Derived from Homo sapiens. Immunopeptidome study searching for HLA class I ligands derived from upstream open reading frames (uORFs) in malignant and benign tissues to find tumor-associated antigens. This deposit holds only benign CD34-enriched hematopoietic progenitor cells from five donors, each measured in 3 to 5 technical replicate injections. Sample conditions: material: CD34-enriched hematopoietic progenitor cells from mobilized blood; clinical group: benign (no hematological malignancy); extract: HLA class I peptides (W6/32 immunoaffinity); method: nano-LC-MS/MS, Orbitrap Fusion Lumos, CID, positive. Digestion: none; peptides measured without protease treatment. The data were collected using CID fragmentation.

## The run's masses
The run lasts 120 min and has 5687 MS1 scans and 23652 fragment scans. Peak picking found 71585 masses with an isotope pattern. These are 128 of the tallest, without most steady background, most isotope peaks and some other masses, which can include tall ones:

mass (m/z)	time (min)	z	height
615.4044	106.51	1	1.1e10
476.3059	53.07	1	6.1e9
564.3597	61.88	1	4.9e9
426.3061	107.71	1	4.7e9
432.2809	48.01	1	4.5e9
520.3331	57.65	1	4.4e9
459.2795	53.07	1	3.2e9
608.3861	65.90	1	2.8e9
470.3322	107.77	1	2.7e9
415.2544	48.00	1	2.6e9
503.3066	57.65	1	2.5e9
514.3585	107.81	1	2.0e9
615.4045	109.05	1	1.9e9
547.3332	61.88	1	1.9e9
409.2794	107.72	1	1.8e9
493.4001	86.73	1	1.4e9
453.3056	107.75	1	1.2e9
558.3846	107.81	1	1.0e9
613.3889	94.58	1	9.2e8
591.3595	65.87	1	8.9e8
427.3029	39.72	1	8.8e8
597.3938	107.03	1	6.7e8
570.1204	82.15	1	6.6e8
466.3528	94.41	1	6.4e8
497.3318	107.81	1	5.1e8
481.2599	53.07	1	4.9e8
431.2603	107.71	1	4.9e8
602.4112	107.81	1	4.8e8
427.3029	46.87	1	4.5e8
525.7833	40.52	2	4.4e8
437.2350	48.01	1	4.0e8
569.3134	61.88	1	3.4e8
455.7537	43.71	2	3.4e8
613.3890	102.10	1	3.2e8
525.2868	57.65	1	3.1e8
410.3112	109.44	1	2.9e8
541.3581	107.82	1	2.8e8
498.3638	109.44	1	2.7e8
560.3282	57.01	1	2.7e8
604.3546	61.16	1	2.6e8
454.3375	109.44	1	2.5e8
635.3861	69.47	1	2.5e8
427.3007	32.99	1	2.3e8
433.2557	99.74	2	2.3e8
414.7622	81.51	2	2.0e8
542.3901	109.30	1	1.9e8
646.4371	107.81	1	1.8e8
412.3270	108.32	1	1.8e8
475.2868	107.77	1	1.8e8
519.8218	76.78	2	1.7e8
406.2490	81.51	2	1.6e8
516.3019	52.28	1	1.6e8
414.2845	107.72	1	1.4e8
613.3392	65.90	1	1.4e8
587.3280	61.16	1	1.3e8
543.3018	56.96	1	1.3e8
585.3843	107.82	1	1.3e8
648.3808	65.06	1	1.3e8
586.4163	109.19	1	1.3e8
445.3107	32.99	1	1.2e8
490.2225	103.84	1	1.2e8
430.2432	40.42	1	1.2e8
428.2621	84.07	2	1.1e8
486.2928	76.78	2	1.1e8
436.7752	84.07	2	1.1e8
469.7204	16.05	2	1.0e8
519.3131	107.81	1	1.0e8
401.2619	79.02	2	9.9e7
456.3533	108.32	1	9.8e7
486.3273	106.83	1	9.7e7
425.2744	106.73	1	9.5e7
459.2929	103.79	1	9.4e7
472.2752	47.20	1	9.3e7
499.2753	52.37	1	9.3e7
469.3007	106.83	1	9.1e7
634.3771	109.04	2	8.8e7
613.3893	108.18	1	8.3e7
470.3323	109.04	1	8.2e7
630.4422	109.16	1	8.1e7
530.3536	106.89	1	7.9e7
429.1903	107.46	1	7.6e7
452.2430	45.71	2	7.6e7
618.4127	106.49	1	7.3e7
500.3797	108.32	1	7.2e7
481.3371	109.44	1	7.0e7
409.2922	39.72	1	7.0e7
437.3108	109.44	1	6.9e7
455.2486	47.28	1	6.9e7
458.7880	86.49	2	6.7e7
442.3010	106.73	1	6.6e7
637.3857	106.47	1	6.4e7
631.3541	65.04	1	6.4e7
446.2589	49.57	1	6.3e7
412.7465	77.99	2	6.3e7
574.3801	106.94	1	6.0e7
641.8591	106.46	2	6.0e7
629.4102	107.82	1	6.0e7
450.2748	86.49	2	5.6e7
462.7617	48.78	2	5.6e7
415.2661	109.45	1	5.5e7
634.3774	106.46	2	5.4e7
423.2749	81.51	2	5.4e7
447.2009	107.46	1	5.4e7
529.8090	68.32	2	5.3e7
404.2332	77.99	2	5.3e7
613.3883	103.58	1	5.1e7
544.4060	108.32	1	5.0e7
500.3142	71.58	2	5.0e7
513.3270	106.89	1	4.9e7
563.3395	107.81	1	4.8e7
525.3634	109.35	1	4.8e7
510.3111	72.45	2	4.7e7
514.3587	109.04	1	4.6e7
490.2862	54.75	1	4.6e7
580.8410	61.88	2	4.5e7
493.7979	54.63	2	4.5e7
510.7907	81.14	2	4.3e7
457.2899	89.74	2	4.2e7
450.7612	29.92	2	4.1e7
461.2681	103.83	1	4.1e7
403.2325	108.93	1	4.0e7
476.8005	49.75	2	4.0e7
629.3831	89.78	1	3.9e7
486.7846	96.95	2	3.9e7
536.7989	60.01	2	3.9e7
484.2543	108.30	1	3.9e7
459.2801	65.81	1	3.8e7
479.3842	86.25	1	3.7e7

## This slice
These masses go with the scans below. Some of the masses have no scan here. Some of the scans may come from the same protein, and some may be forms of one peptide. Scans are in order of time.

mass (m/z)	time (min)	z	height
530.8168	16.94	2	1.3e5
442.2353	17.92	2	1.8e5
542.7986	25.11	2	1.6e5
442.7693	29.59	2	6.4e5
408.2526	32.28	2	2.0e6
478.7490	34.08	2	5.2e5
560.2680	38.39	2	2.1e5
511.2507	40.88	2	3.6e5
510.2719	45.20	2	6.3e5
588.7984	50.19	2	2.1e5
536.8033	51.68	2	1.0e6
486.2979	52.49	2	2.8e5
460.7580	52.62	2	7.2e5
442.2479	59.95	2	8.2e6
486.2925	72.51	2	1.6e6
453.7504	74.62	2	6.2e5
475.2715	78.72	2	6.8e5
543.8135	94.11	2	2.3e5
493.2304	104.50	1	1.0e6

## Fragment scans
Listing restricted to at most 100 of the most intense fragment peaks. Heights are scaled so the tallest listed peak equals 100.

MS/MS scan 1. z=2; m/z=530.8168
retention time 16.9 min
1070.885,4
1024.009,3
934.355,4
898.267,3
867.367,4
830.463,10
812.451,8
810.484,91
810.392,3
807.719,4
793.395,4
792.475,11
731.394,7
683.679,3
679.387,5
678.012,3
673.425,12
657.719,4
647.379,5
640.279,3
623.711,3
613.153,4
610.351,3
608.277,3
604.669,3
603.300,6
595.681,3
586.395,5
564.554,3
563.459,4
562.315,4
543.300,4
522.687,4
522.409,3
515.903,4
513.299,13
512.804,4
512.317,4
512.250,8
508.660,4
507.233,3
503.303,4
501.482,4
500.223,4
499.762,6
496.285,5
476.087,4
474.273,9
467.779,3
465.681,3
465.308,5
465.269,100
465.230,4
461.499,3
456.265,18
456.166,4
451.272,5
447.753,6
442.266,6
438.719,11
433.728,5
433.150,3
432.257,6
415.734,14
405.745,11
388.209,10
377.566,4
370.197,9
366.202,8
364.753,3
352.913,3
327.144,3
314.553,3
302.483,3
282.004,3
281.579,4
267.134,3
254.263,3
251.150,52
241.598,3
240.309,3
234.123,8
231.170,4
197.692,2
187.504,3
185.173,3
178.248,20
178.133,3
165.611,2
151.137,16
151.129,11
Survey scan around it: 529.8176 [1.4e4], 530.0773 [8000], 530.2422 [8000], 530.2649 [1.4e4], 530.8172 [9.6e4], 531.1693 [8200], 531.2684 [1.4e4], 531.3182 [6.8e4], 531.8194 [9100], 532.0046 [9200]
Assignment: IHHSGAKVVL
Certainty: secure, 99%
Protein: T-complex protein 1 subunit eta (CCT7, Q99832)
Assigned peaks: y2+ 231.170, b2+ 251.150, b7++ 366.202, b3-H2O+ 370.197, b3+ 388.209, y8++ 405.745, b8++ 415.734, b9-H2O++ 456.265, b9++ 465.269, y9++ 474.273, y6+ 586.395, b6+ 603.300, y7+ 673.425, b7+ 731.394, y8-H2O+ 792.475, y8+ 810.484, b8-H2O+ 812.451, b8+ 830.463

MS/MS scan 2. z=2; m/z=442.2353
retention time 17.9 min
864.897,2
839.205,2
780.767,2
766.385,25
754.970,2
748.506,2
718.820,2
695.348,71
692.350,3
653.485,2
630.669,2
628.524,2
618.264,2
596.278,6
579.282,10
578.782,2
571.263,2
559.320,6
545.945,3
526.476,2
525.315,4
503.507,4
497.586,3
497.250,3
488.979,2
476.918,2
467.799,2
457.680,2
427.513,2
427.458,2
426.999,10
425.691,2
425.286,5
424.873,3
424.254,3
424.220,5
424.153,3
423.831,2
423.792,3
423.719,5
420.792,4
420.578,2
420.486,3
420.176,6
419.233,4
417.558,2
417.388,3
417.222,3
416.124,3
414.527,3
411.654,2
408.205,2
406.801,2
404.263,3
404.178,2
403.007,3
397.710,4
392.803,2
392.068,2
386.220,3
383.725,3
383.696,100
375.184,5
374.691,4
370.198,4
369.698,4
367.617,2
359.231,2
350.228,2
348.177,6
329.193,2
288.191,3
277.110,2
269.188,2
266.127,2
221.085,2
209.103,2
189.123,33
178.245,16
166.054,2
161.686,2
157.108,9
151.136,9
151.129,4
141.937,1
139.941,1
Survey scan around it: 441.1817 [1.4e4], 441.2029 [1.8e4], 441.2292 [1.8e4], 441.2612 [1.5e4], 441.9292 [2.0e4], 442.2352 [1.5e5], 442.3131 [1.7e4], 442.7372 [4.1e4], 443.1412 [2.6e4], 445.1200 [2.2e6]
Assignment: AHSTQAVAV
Certainty: secure, 99%
Protein: Nuclear pore complex protein Nup133 (NUP133, Q8WUM0)
Assigned peaks: y2+ 189.123, b2+ 209.103, y3+ 288.191, b7++ 348.177, y4+ 359.231, b8-H2O++ 374.691, b8-NH3++ 375.184, b8++ 383.696, y8-H2O++ 397.710, b6+ 596.278, b7+ 695.348, b8+ 766.385

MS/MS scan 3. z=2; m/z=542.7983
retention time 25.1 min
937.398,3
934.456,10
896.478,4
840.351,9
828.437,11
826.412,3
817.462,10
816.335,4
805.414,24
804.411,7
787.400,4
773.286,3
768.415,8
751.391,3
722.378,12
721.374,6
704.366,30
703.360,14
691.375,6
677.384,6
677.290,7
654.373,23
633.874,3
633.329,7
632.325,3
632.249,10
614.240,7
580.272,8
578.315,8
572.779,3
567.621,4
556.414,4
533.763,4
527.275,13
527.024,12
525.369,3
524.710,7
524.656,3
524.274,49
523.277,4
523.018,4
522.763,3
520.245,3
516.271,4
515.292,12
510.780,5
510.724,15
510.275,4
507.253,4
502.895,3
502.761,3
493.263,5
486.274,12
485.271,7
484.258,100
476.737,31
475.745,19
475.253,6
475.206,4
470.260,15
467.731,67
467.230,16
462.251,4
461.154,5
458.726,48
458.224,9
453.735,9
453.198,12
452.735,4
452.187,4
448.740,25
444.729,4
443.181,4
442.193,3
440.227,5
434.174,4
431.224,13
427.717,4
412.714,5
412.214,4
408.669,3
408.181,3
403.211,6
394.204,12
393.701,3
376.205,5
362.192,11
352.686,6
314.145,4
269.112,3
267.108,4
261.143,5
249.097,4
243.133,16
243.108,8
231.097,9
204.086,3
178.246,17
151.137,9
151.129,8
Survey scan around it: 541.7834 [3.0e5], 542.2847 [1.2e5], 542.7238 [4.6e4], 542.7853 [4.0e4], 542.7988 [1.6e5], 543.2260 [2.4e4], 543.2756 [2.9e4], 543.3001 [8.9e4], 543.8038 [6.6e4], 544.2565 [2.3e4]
Assignment: KQHFINQAV
Certainty: secure, 99%
Protein: R3H domain-containing protein 4 (R3HDM4, Q96D70)
Assigned peaks: NQA internal 314.145, b3-H2O+ 376.205, y4+ 431.224, b7-NH3++ 440.227, b7++ 448.740, b8-H2O++ 475.253, b8-NH3++ 475.745, b8++ 484.258, b4-H2O+ 523.277, b5+ 654.373, y6+ 691.375, b6-NH3+ 751.391, b6+ 768.415, y7+ 828.437, b7+ 896.478
Likely co-fragmented peptide: M[Oxidation]PYSHPSSY, 2+, precursor 542.72. Ions: y2+ 269.112, y4+ 453.198, b5+ 632.249, y6+ 677.290, b7+ 816.335, y7+ 840.351, y8+ 937.398

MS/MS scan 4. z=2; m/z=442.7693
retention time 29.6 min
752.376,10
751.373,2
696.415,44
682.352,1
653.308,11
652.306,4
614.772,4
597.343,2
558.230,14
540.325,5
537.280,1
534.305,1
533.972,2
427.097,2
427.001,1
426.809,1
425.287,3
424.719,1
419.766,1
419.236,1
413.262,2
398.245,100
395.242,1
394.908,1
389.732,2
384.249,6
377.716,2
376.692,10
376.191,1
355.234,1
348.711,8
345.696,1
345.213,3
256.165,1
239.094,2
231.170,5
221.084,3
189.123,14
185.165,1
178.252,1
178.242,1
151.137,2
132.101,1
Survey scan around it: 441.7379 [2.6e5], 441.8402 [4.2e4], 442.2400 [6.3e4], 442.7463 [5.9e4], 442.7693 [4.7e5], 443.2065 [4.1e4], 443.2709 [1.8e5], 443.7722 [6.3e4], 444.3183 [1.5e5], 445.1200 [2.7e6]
Assignment: NRAVVGVVA
Certainty: secure, 99%
Protein: Large ribosomal subunit protein uL2 (RPL8, P62917)
Assigned peaks: y2+ 189.123, VVG internal 256.165, y4+ 345.213, b7++ 348.711, VVGV internal 355.234, b8-NH3++ 389.732, b8++ 398.245, b5+ 540.325, b6+ 597.343, b7+ 696.415

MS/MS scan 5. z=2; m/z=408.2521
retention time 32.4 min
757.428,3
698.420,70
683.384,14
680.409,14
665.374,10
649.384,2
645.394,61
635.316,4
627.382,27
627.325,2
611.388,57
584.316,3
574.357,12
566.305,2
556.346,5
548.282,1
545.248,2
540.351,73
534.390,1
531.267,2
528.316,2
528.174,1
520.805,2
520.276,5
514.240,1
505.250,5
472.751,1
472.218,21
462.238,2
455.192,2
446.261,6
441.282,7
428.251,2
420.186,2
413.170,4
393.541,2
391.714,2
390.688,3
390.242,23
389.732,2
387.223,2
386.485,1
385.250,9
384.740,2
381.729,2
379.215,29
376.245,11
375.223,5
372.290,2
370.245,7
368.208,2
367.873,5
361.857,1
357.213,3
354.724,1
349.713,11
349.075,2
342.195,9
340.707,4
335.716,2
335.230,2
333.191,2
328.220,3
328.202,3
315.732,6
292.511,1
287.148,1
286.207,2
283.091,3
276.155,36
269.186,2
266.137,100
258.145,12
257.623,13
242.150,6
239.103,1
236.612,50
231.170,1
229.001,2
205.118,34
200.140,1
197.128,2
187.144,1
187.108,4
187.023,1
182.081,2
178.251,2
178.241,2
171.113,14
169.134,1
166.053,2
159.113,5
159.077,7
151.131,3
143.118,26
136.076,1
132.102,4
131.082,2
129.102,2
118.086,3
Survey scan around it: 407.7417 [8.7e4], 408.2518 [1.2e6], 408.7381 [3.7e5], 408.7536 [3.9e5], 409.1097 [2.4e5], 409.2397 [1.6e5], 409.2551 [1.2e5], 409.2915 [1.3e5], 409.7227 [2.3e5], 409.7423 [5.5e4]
Assignment: GLAKAVASV
Certainty: secure, 99%
Protein: Gem-associated protein 4 (GEMIN4, P57678)
Assigned peaks: y1+ 118.086, AS-CO internal 131.082, a2+ 143.118, AS internal 159.077, b2+ 171.113, y2-H2O+ 187.108, AK internal 200.140, y2+ 205.118, b3+ 242.150, y3-H2O+ 258.145, y3+ 276.155, b8-H2O++ 340.707, b8++ 349.713, y4-H2O+ 357.213, b4+ 370.245, y4+ 375.223, y5-H2O+ 428.251, b5+ 441.282, y5+ 446.261, b6+ 540.351, y6-H2O+ 556.346, y6+ 574.357, b7+ 611.388, y7-H2O+ 627.382, y7+ 645.394, b8-H2O+ 680.409, b8+ 698.420

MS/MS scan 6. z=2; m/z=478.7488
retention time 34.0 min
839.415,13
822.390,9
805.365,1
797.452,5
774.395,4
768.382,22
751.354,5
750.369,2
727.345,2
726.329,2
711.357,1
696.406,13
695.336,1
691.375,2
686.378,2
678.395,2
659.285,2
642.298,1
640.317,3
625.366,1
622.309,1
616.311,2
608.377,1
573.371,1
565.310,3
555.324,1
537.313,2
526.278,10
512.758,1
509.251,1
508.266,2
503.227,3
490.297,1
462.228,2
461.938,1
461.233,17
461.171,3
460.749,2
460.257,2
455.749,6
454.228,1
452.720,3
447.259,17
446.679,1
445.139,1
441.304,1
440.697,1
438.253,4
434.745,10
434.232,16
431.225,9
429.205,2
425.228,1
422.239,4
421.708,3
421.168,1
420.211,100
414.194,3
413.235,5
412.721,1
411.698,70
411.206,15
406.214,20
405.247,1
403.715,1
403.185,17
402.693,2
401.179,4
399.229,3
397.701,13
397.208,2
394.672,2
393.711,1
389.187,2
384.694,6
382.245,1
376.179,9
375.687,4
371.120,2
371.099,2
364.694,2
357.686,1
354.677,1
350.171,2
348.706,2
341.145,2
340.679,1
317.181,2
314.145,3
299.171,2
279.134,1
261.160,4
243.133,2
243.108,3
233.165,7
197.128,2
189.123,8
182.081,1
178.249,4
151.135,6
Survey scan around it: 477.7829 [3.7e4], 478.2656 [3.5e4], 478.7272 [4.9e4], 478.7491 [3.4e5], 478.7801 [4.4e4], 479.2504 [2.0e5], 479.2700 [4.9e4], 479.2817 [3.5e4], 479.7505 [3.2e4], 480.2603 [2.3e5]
Relative to scan 3, this peptide measures about 128.10 Da lighter. Recurring here: scan 3's y4+ and y6+. Moved by the same mass, divided by the ion's charge: scan 3's b5+ to 526.278 (b4+ here), b6+ to 640.317 (b5+ here), b7+ to 768.382 (b6+ here), b7++ to 384.694 (b6++ here), b8++ to 420.211 (b7++ here).
Assignment: QHFINQAV
Certainty: probable, 95%
Protein: R3H domain-containing protein 4 (R3HDM4, Q96D70)
Assigned peaks: y2+ 189.123, FI-CO internal 233.165, NQ internal 243.108, FI internal 261.160, y3-H2O+ 299.171, NQA internal 314.145, y3+ 317.181, b6-H2O++ 375.687, b6-NH3++ 376.179, b6++ 384.694, y7-NH3++ 406.214, b7-H2O++ 411.206, b7-NH3++ 411.698, y4-NH3+ 414.194, b7++ 420.211, y4+ 431.225, b4-H2O+ 508.266, b4-NH3+ 509.251, b4+ 526.278, b5-H2O+ 622.309, b5+ 640.317, y6+ 691.375, b6-H2O+ 750.369, b6-NH3+ 751.354, b6+ 768.382, b7-NH3+ 822.390, b7+ 839.415

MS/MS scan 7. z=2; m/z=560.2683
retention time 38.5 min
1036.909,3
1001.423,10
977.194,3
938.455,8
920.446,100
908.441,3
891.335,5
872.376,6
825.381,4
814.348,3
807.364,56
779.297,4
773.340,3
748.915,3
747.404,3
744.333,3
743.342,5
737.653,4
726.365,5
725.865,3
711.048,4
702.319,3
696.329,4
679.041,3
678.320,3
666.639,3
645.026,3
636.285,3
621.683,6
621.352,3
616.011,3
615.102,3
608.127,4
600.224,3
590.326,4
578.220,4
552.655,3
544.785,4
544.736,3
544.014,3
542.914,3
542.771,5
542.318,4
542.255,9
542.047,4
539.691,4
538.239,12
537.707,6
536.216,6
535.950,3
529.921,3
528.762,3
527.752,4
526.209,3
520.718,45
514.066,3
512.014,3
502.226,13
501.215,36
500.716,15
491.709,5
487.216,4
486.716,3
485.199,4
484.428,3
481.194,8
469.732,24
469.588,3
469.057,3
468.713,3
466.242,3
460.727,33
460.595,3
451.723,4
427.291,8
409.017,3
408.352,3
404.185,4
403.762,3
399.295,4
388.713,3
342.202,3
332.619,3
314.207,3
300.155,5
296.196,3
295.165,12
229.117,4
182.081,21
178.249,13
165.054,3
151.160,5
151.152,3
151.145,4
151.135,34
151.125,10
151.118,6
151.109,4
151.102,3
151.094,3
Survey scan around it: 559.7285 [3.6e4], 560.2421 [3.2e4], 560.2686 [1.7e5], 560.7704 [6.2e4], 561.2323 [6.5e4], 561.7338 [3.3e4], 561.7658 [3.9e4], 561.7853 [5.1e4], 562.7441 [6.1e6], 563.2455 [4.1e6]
Assignment: not identified

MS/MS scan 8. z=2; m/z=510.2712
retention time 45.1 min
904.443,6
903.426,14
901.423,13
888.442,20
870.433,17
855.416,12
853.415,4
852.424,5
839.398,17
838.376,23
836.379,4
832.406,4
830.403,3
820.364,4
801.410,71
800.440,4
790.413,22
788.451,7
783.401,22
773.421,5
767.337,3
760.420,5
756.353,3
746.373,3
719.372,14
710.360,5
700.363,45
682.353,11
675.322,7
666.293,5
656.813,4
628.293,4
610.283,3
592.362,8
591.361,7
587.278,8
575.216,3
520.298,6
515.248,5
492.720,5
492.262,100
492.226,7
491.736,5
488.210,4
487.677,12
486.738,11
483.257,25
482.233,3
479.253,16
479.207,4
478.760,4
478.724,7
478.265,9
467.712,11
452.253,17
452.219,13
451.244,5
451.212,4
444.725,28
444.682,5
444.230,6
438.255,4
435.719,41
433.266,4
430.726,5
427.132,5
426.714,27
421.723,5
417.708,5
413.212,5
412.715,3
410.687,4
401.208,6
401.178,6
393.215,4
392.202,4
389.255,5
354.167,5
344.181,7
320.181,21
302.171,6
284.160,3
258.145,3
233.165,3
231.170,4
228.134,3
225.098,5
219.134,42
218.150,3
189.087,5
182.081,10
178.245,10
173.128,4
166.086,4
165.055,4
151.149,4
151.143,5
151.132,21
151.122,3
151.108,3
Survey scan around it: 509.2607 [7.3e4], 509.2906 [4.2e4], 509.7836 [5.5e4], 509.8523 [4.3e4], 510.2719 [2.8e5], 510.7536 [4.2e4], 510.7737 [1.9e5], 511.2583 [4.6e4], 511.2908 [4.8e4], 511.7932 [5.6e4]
Assignment: ERDVSLTSL
Certainty: secure, 99%
Protein: Gem-associated protein 4 (GEMIN4, P57678)
Assigned peaks: y2+ 219.134, y3-H2O+ 302.171, y3+ 320.181, b7-H2O++ 392.202, b3+ 401.178, b7++ 401.208, y4+ 433.266, b8-H2O++ 435.719, b8++ 444.725, b4-H2O+ 482.233, y5+ 520.298, b5+ 587.278, b6-H2O+ 682.353, b6+ 700.363, b7-H2O+ 783.401, b7+ 801.410, b8-H2O+ 870.433, b8+ 888.442
Likely co-fragmented peptide: TAEPTQQVF, 2+, precursor 510.75. Ions: y1+ 166.086, y3+ 393.215, b6+ 628.293, y6+ 719.372, b7+ 756.353, b8+ 855.416

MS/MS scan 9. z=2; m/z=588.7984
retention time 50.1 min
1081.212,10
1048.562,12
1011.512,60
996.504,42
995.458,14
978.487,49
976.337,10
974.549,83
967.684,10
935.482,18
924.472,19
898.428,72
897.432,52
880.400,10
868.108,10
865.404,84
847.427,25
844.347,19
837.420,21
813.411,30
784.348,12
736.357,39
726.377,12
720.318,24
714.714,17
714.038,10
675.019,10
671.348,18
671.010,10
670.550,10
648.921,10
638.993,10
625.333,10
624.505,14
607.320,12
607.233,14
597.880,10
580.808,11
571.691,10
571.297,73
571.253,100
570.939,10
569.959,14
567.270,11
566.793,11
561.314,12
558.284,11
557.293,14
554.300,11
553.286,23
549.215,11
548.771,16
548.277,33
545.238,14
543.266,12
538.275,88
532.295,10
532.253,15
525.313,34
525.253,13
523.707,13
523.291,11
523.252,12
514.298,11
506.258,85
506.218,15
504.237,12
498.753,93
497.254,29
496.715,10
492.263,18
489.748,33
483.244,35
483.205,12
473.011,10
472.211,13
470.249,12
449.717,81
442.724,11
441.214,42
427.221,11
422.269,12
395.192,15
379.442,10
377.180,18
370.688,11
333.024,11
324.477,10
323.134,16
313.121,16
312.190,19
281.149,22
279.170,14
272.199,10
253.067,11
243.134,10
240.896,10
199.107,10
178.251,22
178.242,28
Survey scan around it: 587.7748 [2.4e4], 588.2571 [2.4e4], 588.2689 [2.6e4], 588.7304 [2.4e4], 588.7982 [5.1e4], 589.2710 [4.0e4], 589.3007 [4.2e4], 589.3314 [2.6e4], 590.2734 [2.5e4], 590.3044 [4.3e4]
Assignment: TPIEERGDLF
Certainty: secure, 99%
Protein: Zinc finger protein 1 homolog (ZFP1, Q6P2D0)
Assigned peaks: b2+ 199.107, y2+ 279.170, b3+ 312.190, b8++ 449.717, EERG internal 472.211, y8++ 489.748, b9-H2O++ 497.254, b9++ 506.258, y9++ 538.275, y5+ 607.320, PIEER internal 625.333, b6+ 726.377, y6+ 736.357, y7+ 865.404, b8+ 898.428, y8+ 978.487, b9+ 1011.512

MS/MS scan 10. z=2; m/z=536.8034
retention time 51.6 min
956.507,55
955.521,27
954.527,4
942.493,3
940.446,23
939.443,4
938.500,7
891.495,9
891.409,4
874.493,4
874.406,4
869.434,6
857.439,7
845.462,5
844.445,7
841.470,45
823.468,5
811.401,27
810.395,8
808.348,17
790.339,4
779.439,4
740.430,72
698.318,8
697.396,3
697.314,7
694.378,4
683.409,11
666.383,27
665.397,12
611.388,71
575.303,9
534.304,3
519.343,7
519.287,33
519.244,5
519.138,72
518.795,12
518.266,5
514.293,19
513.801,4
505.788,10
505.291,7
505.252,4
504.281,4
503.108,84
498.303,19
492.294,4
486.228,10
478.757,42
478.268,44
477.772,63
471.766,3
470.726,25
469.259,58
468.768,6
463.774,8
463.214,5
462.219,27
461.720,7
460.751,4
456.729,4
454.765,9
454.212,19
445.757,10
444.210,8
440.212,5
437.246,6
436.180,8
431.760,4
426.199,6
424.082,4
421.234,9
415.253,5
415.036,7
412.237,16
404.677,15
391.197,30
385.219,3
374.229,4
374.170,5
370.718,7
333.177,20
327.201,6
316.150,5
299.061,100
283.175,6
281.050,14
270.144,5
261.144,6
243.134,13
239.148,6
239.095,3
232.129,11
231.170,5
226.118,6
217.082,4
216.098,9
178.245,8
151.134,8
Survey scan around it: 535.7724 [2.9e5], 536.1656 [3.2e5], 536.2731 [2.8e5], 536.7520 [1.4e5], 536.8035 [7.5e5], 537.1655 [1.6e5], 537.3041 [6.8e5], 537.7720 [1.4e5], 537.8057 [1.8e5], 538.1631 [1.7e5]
Assignment: RLDIIETNV
Certainty: secure, 98%
Protein: Elongator complex protein 1 (ELP1, O95163)
Assigned peaks: y2+ 232.129, y3-NH3+ 316.150, y3+ 333.177, b6++ 370.718, b3+ 385.219, b7-H2O++ 412.237, y4-H2O+ 444.210, y4+ 462.219, b8-H2O++ 469.259, b8++ 478.268, b4+ 498.303, y5+ 575.303, b5+ 611.388, b6+ 740.430, b7-H2O+ 823.468, b7+ 841.470, b8-NH3+ 938.500, b8+ 955.521

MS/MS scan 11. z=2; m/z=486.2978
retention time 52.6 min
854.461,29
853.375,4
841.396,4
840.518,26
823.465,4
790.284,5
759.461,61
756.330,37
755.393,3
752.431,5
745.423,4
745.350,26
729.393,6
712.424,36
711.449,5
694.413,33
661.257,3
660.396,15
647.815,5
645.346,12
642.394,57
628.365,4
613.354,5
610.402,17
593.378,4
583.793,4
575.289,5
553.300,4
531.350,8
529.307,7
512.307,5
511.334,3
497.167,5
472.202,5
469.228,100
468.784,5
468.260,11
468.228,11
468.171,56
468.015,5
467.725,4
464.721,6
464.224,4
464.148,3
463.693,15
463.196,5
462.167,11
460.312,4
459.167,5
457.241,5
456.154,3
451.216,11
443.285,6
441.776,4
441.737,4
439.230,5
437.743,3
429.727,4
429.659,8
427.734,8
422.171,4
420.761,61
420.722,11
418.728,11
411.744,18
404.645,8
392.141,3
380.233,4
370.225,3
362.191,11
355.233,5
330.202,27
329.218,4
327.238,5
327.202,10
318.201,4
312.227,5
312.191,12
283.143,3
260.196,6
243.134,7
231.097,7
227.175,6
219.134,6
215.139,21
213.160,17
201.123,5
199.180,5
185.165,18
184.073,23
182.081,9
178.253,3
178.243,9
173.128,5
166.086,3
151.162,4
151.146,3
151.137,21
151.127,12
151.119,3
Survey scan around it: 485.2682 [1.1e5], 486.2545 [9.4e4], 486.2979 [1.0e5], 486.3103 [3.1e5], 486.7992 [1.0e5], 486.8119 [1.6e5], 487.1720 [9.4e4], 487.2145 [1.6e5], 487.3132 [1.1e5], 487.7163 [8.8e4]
Assignment: LLQRVTEL
Certainty: favoured, 80%
Protein: Neuronal pentraxin-2 (NPTX2, P47972), if the peptide is right
Assigned peaks: a2+ 199.180, b2+ 227.175, y2-H2O+ 243.134, a3+ 327.238, b3+ 355.233, y3+ 362.191, b7-H2O++ 411.744, b4+ 511.334, b5-NH3+ 593.378, b5+ 610.402, b6+ 711.449, y6+ 745.423, b7-NH3+ 823.465
Likely co-fragmented peptide: VLVEATVKL, 2+, precursor 486.31. Ions: b2+ 213.160, y2+ 260.196, b3+ 312.227, y4+ 460.312, b5+ 512.307, y5+ 531.350, b6+ 613.354, y6+ 660.396, b7+ 712.424, y7+ 759.461, b8+ 840.518

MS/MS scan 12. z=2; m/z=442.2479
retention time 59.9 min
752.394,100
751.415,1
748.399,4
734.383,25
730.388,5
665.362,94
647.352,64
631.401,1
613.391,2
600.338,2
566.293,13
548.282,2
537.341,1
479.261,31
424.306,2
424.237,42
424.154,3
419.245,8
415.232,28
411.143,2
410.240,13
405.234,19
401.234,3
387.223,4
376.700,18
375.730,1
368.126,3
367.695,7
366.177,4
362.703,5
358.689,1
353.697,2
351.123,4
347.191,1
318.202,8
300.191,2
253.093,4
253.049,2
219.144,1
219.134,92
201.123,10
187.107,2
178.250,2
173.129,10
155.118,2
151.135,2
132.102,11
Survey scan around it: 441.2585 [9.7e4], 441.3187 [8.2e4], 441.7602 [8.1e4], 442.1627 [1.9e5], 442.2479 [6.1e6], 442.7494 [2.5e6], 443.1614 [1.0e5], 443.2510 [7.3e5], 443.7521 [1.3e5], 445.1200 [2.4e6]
Assignment: DHLLSVSL
Certainty: secure, 99%
Protein: WD repeat-containing protein 1 (WDR1, O75083)
Assigned peaks: y1+ 132.102, SV internal 187.107, y2-H2O+ 201.123, y2+ 219.134, b2+ 253.093, y3-H2O+ 300.191, y3+ 318.202, b3+ 366.177, b7-H2O++ 367.695, y7-H2O++ 375.730, b7++ 376.700, y4-H2O+ 387.223, y4+ 405.234, b4+ 479.261, b5-H2O+ 548.282, b5+ 566.293, y6-H2O+ 613.391, y6+ 631.401, b6-H2O+ 647.352, b6+ 665.362, b7-H2O+ 734.383, b7+ 752.394

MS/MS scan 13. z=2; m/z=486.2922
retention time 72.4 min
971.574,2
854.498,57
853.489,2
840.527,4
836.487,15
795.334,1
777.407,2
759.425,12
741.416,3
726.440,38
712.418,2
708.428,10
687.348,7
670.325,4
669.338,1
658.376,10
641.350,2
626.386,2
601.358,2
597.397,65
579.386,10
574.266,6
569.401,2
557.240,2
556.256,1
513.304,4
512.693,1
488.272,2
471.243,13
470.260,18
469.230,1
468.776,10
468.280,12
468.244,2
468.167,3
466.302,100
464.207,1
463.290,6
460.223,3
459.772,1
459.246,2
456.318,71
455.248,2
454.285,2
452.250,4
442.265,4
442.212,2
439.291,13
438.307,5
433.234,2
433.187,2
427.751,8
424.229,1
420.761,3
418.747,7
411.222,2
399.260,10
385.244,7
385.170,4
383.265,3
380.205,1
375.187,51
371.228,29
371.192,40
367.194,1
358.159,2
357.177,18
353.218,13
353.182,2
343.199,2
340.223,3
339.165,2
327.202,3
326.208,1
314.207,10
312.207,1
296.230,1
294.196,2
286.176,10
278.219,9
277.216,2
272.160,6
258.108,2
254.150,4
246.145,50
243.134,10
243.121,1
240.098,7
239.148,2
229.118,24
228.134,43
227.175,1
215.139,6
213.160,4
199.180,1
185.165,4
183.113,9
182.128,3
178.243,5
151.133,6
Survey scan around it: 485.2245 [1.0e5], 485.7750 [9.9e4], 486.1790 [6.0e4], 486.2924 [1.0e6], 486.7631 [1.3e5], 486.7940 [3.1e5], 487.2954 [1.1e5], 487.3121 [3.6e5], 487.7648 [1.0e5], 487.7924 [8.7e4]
Assignment: VLTGILEQV
Certainty: secure, 99%
Protein: Vacuolar protein sorting-associated protein 35 (VPS35, Q96QK1)
Assigned peaks: a2+ 185.165, IL-CO internal 199.180, b2+ 213.160, LT internal 215.139, IL internal 227.175, y2-H2O+ 228.134, y2-NH3+ 229.118, EQ-H2O internal 240.098, LE internal 243.134, y2+ 246.145, LTG-H2O internal 254.150, EQ internal 258.108, LTG internal 272.160, b3+ 314.207, LEQ-H2O internal 353.182, b4-H2O+ 353.218, y3-H2O+ 357.177, y3-NH3+ 358.159, LEQ internal 371.192, b4+ 371.228, y3+ 375.187, LTGI internal 385.244, b5-H2O+ 466.302, y4-H2O+ 470.260, y4-NH3+ 471.243, y4+ 488.272, a6+ 569.401, b6-H2O+ 579.386, b6+ 597.397, y5+ 601.358, y6-NH3+ 641.350, y6+ 658.376, b7-H2O+ 708.428, b7+ 726.440, y7-H2O+ 741.416, y7+ 759.425, b8-H2O+ 836.487, b8+ 854.498, prec+ 971.574

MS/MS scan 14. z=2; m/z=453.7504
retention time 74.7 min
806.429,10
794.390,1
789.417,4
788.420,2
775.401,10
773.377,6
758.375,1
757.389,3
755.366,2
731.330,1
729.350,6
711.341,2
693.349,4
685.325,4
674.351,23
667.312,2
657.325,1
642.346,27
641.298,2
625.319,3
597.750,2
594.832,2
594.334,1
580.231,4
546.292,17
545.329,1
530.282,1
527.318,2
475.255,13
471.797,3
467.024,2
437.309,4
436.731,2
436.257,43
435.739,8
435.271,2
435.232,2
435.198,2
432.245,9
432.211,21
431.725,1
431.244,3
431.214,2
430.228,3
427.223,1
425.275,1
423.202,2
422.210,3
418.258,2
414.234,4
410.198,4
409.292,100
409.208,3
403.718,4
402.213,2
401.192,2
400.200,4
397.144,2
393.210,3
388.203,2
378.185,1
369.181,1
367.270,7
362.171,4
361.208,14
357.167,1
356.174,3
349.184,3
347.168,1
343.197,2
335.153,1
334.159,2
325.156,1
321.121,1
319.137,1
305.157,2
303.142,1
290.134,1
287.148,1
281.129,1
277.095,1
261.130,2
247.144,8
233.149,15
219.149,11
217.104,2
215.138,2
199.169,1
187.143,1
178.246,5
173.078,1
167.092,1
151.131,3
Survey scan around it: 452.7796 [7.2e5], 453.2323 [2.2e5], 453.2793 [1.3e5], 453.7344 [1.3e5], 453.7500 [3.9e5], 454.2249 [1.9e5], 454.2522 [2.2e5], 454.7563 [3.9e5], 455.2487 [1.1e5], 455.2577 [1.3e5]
Assignment: VFDLAQTL
Certainty: secure, 99%
Protein: Guanine nucleotide exchange factor VAV3 (VAV3, Q9UKW4)
Assigned peaks: y2-H2O+ 215.138, a2+ 219.149, y2+ 233.149, b2+ 247.144, y3-H2O+ 343.197, y3+ 361.208, b3+ 362.171, y4-H2O+ 414.234, y4+ 432.245, b4+ 475.255, y5-H2O+ 527.318, y5+ 545.329, b5+ 546.292, y6-H2O+ 642.346, b6-NH3+ 657.325, b6+ 674.351, b7-H2O+ 757.389, b7-NH3+ 758.375, b7+ 775.401, y7-H2O+ 789.417

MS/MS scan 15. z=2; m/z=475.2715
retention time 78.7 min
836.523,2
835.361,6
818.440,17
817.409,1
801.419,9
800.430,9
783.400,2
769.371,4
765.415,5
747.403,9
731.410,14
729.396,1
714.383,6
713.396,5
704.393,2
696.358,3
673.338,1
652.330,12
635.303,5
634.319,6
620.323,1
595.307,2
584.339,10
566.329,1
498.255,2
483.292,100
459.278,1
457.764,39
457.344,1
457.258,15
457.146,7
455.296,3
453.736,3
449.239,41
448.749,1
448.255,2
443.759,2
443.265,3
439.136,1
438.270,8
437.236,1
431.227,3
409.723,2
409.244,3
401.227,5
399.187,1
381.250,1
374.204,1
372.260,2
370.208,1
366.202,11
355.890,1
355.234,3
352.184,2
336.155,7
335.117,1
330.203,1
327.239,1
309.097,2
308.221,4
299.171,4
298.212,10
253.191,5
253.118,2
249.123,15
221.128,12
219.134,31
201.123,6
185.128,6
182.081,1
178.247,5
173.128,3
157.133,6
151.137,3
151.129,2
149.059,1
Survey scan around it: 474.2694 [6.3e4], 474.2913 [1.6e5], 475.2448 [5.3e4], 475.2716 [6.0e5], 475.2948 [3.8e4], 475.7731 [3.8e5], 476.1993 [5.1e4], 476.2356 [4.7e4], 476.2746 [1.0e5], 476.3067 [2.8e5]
Assignment: ALLGQTFSL
Certainty: secure, 99%
Protein: SURP and G-patch domain-containing protein 2 (SUGP2, Q8IX01)
Assigned peaks: a2+ 157.133, b2+ 185.128, y2-H2O+ 201.123, y2+ 219.134, TF-CO internal 221.128, TF internal 249.123, b3+ 298.212, LGQ internal 299.171, a4+ 327.239, TFS internal 336.155, b4+ 355.234, y3+ 366.202, y4-H2O+ 449.239, a5+ 455.296, b5+ 483.292, b6-H2O+ 566.329, b6+ 584.339, y5+ 595.307, y6-H2O+ 634.319, y6-NH3+ 635.303, y6+ 652.330, b7-H2O+ 713.396, b7-NH3+ 714.383, b7+ 731.410, y7-H2O+ 747.403, y7+ 765.415, b8-H2O+ 800.430, b8-NH3+ 801.419, b8+ 818.440

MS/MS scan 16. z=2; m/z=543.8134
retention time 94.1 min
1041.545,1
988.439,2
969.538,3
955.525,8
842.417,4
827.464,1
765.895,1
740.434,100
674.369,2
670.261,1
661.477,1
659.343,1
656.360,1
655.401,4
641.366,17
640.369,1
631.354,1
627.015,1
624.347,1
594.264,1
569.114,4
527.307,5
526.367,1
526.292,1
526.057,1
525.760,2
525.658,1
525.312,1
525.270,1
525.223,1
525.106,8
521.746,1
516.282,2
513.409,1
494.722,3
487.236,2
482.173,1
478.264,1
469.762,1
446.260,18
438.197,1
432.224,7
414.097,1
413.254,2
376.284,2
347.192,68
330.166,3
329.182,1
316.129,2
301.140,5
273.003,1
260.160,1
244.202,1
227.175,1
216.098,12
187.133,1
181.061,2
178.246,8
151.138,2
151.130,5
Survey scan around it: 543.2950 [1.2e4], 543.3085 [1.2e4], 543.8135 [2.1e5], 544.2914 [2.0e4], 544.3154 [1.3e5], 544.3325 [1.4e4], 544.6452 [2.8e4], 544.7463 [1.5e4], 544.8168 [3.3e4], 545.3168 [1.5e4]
Assignment: LLWEVVSQL
Certainty: secure, 99%
Protein: Ras GTPase-activating protein nGAP (RASAL2, Q9UJF2)
Assigned peaks: SQ internal 216.098, b2+ 227.175, y2+ 260.160, WE internal 316.129, y3-H2O+ 329.182, y3-NH3+ 330.166, y3+ 347.192, b3+ 413.254, y4+ 446.260, b5+ 641.366, y6-H2O+ 656.360, y6+ 674.369, b6+ 740.434, b7+ 827.464, b8+ 955.525

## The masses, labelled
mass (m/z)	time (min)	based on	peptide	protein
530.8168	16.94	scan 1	IHHSGAKVVL	CCT7
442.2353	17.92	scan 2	AHSTQAVAV	NUP133
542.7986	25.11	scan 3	KQHFINQAV	R3HDM4
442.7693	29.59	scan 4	NRAVVGVVA	RPL8
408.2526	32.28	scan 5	GLAKAVASV	GEMIN4
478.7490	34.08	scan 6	QHFINQAV	R3HDM4
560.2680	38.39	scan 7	no label	-
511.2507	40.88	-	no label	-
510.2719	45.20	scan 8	ERDVSLTSL	GEMIN4
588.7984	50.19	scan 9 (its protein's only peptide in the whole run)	TPIEERGDLF	ZFP1 (rests on one peptide)
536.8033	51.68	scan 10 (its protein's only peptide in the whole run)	RLDIIETNV	ELP1 (rests on one peptide)
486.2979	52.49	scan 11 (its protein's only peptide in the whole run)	LLQRVTEL (uncertain)	NPTX2, if the peptide is right (rests on one peptide)
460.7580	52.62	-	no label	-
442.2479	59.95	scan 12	DHLLSVSL	WDR1
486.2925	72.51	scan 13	VLTGILEQV	VPS35
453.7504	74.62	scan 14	VFDLAQTL	VAV3
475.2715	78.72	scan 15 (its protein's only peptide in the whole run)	ALLGQTFSL	SUGP2 (rests on one peptide)
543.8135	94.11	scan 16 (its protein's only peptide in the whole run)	LLWEVVSQL	RASAL2 (rests on one peptide)
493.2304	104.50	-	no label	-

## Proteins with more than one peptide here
- Scans 3 and 6: 2 peptides of R3H domain-containing protein 4 (R3HDM4, Q96D70). These scans cover residues 47-55 of its 268 residues.
- Scans 5 and 8: 2 peptides of Gem-associated protein 4 (GEMIN4, P57678). These scans cover residues 297-305 and 541-549 of its 1058 residues.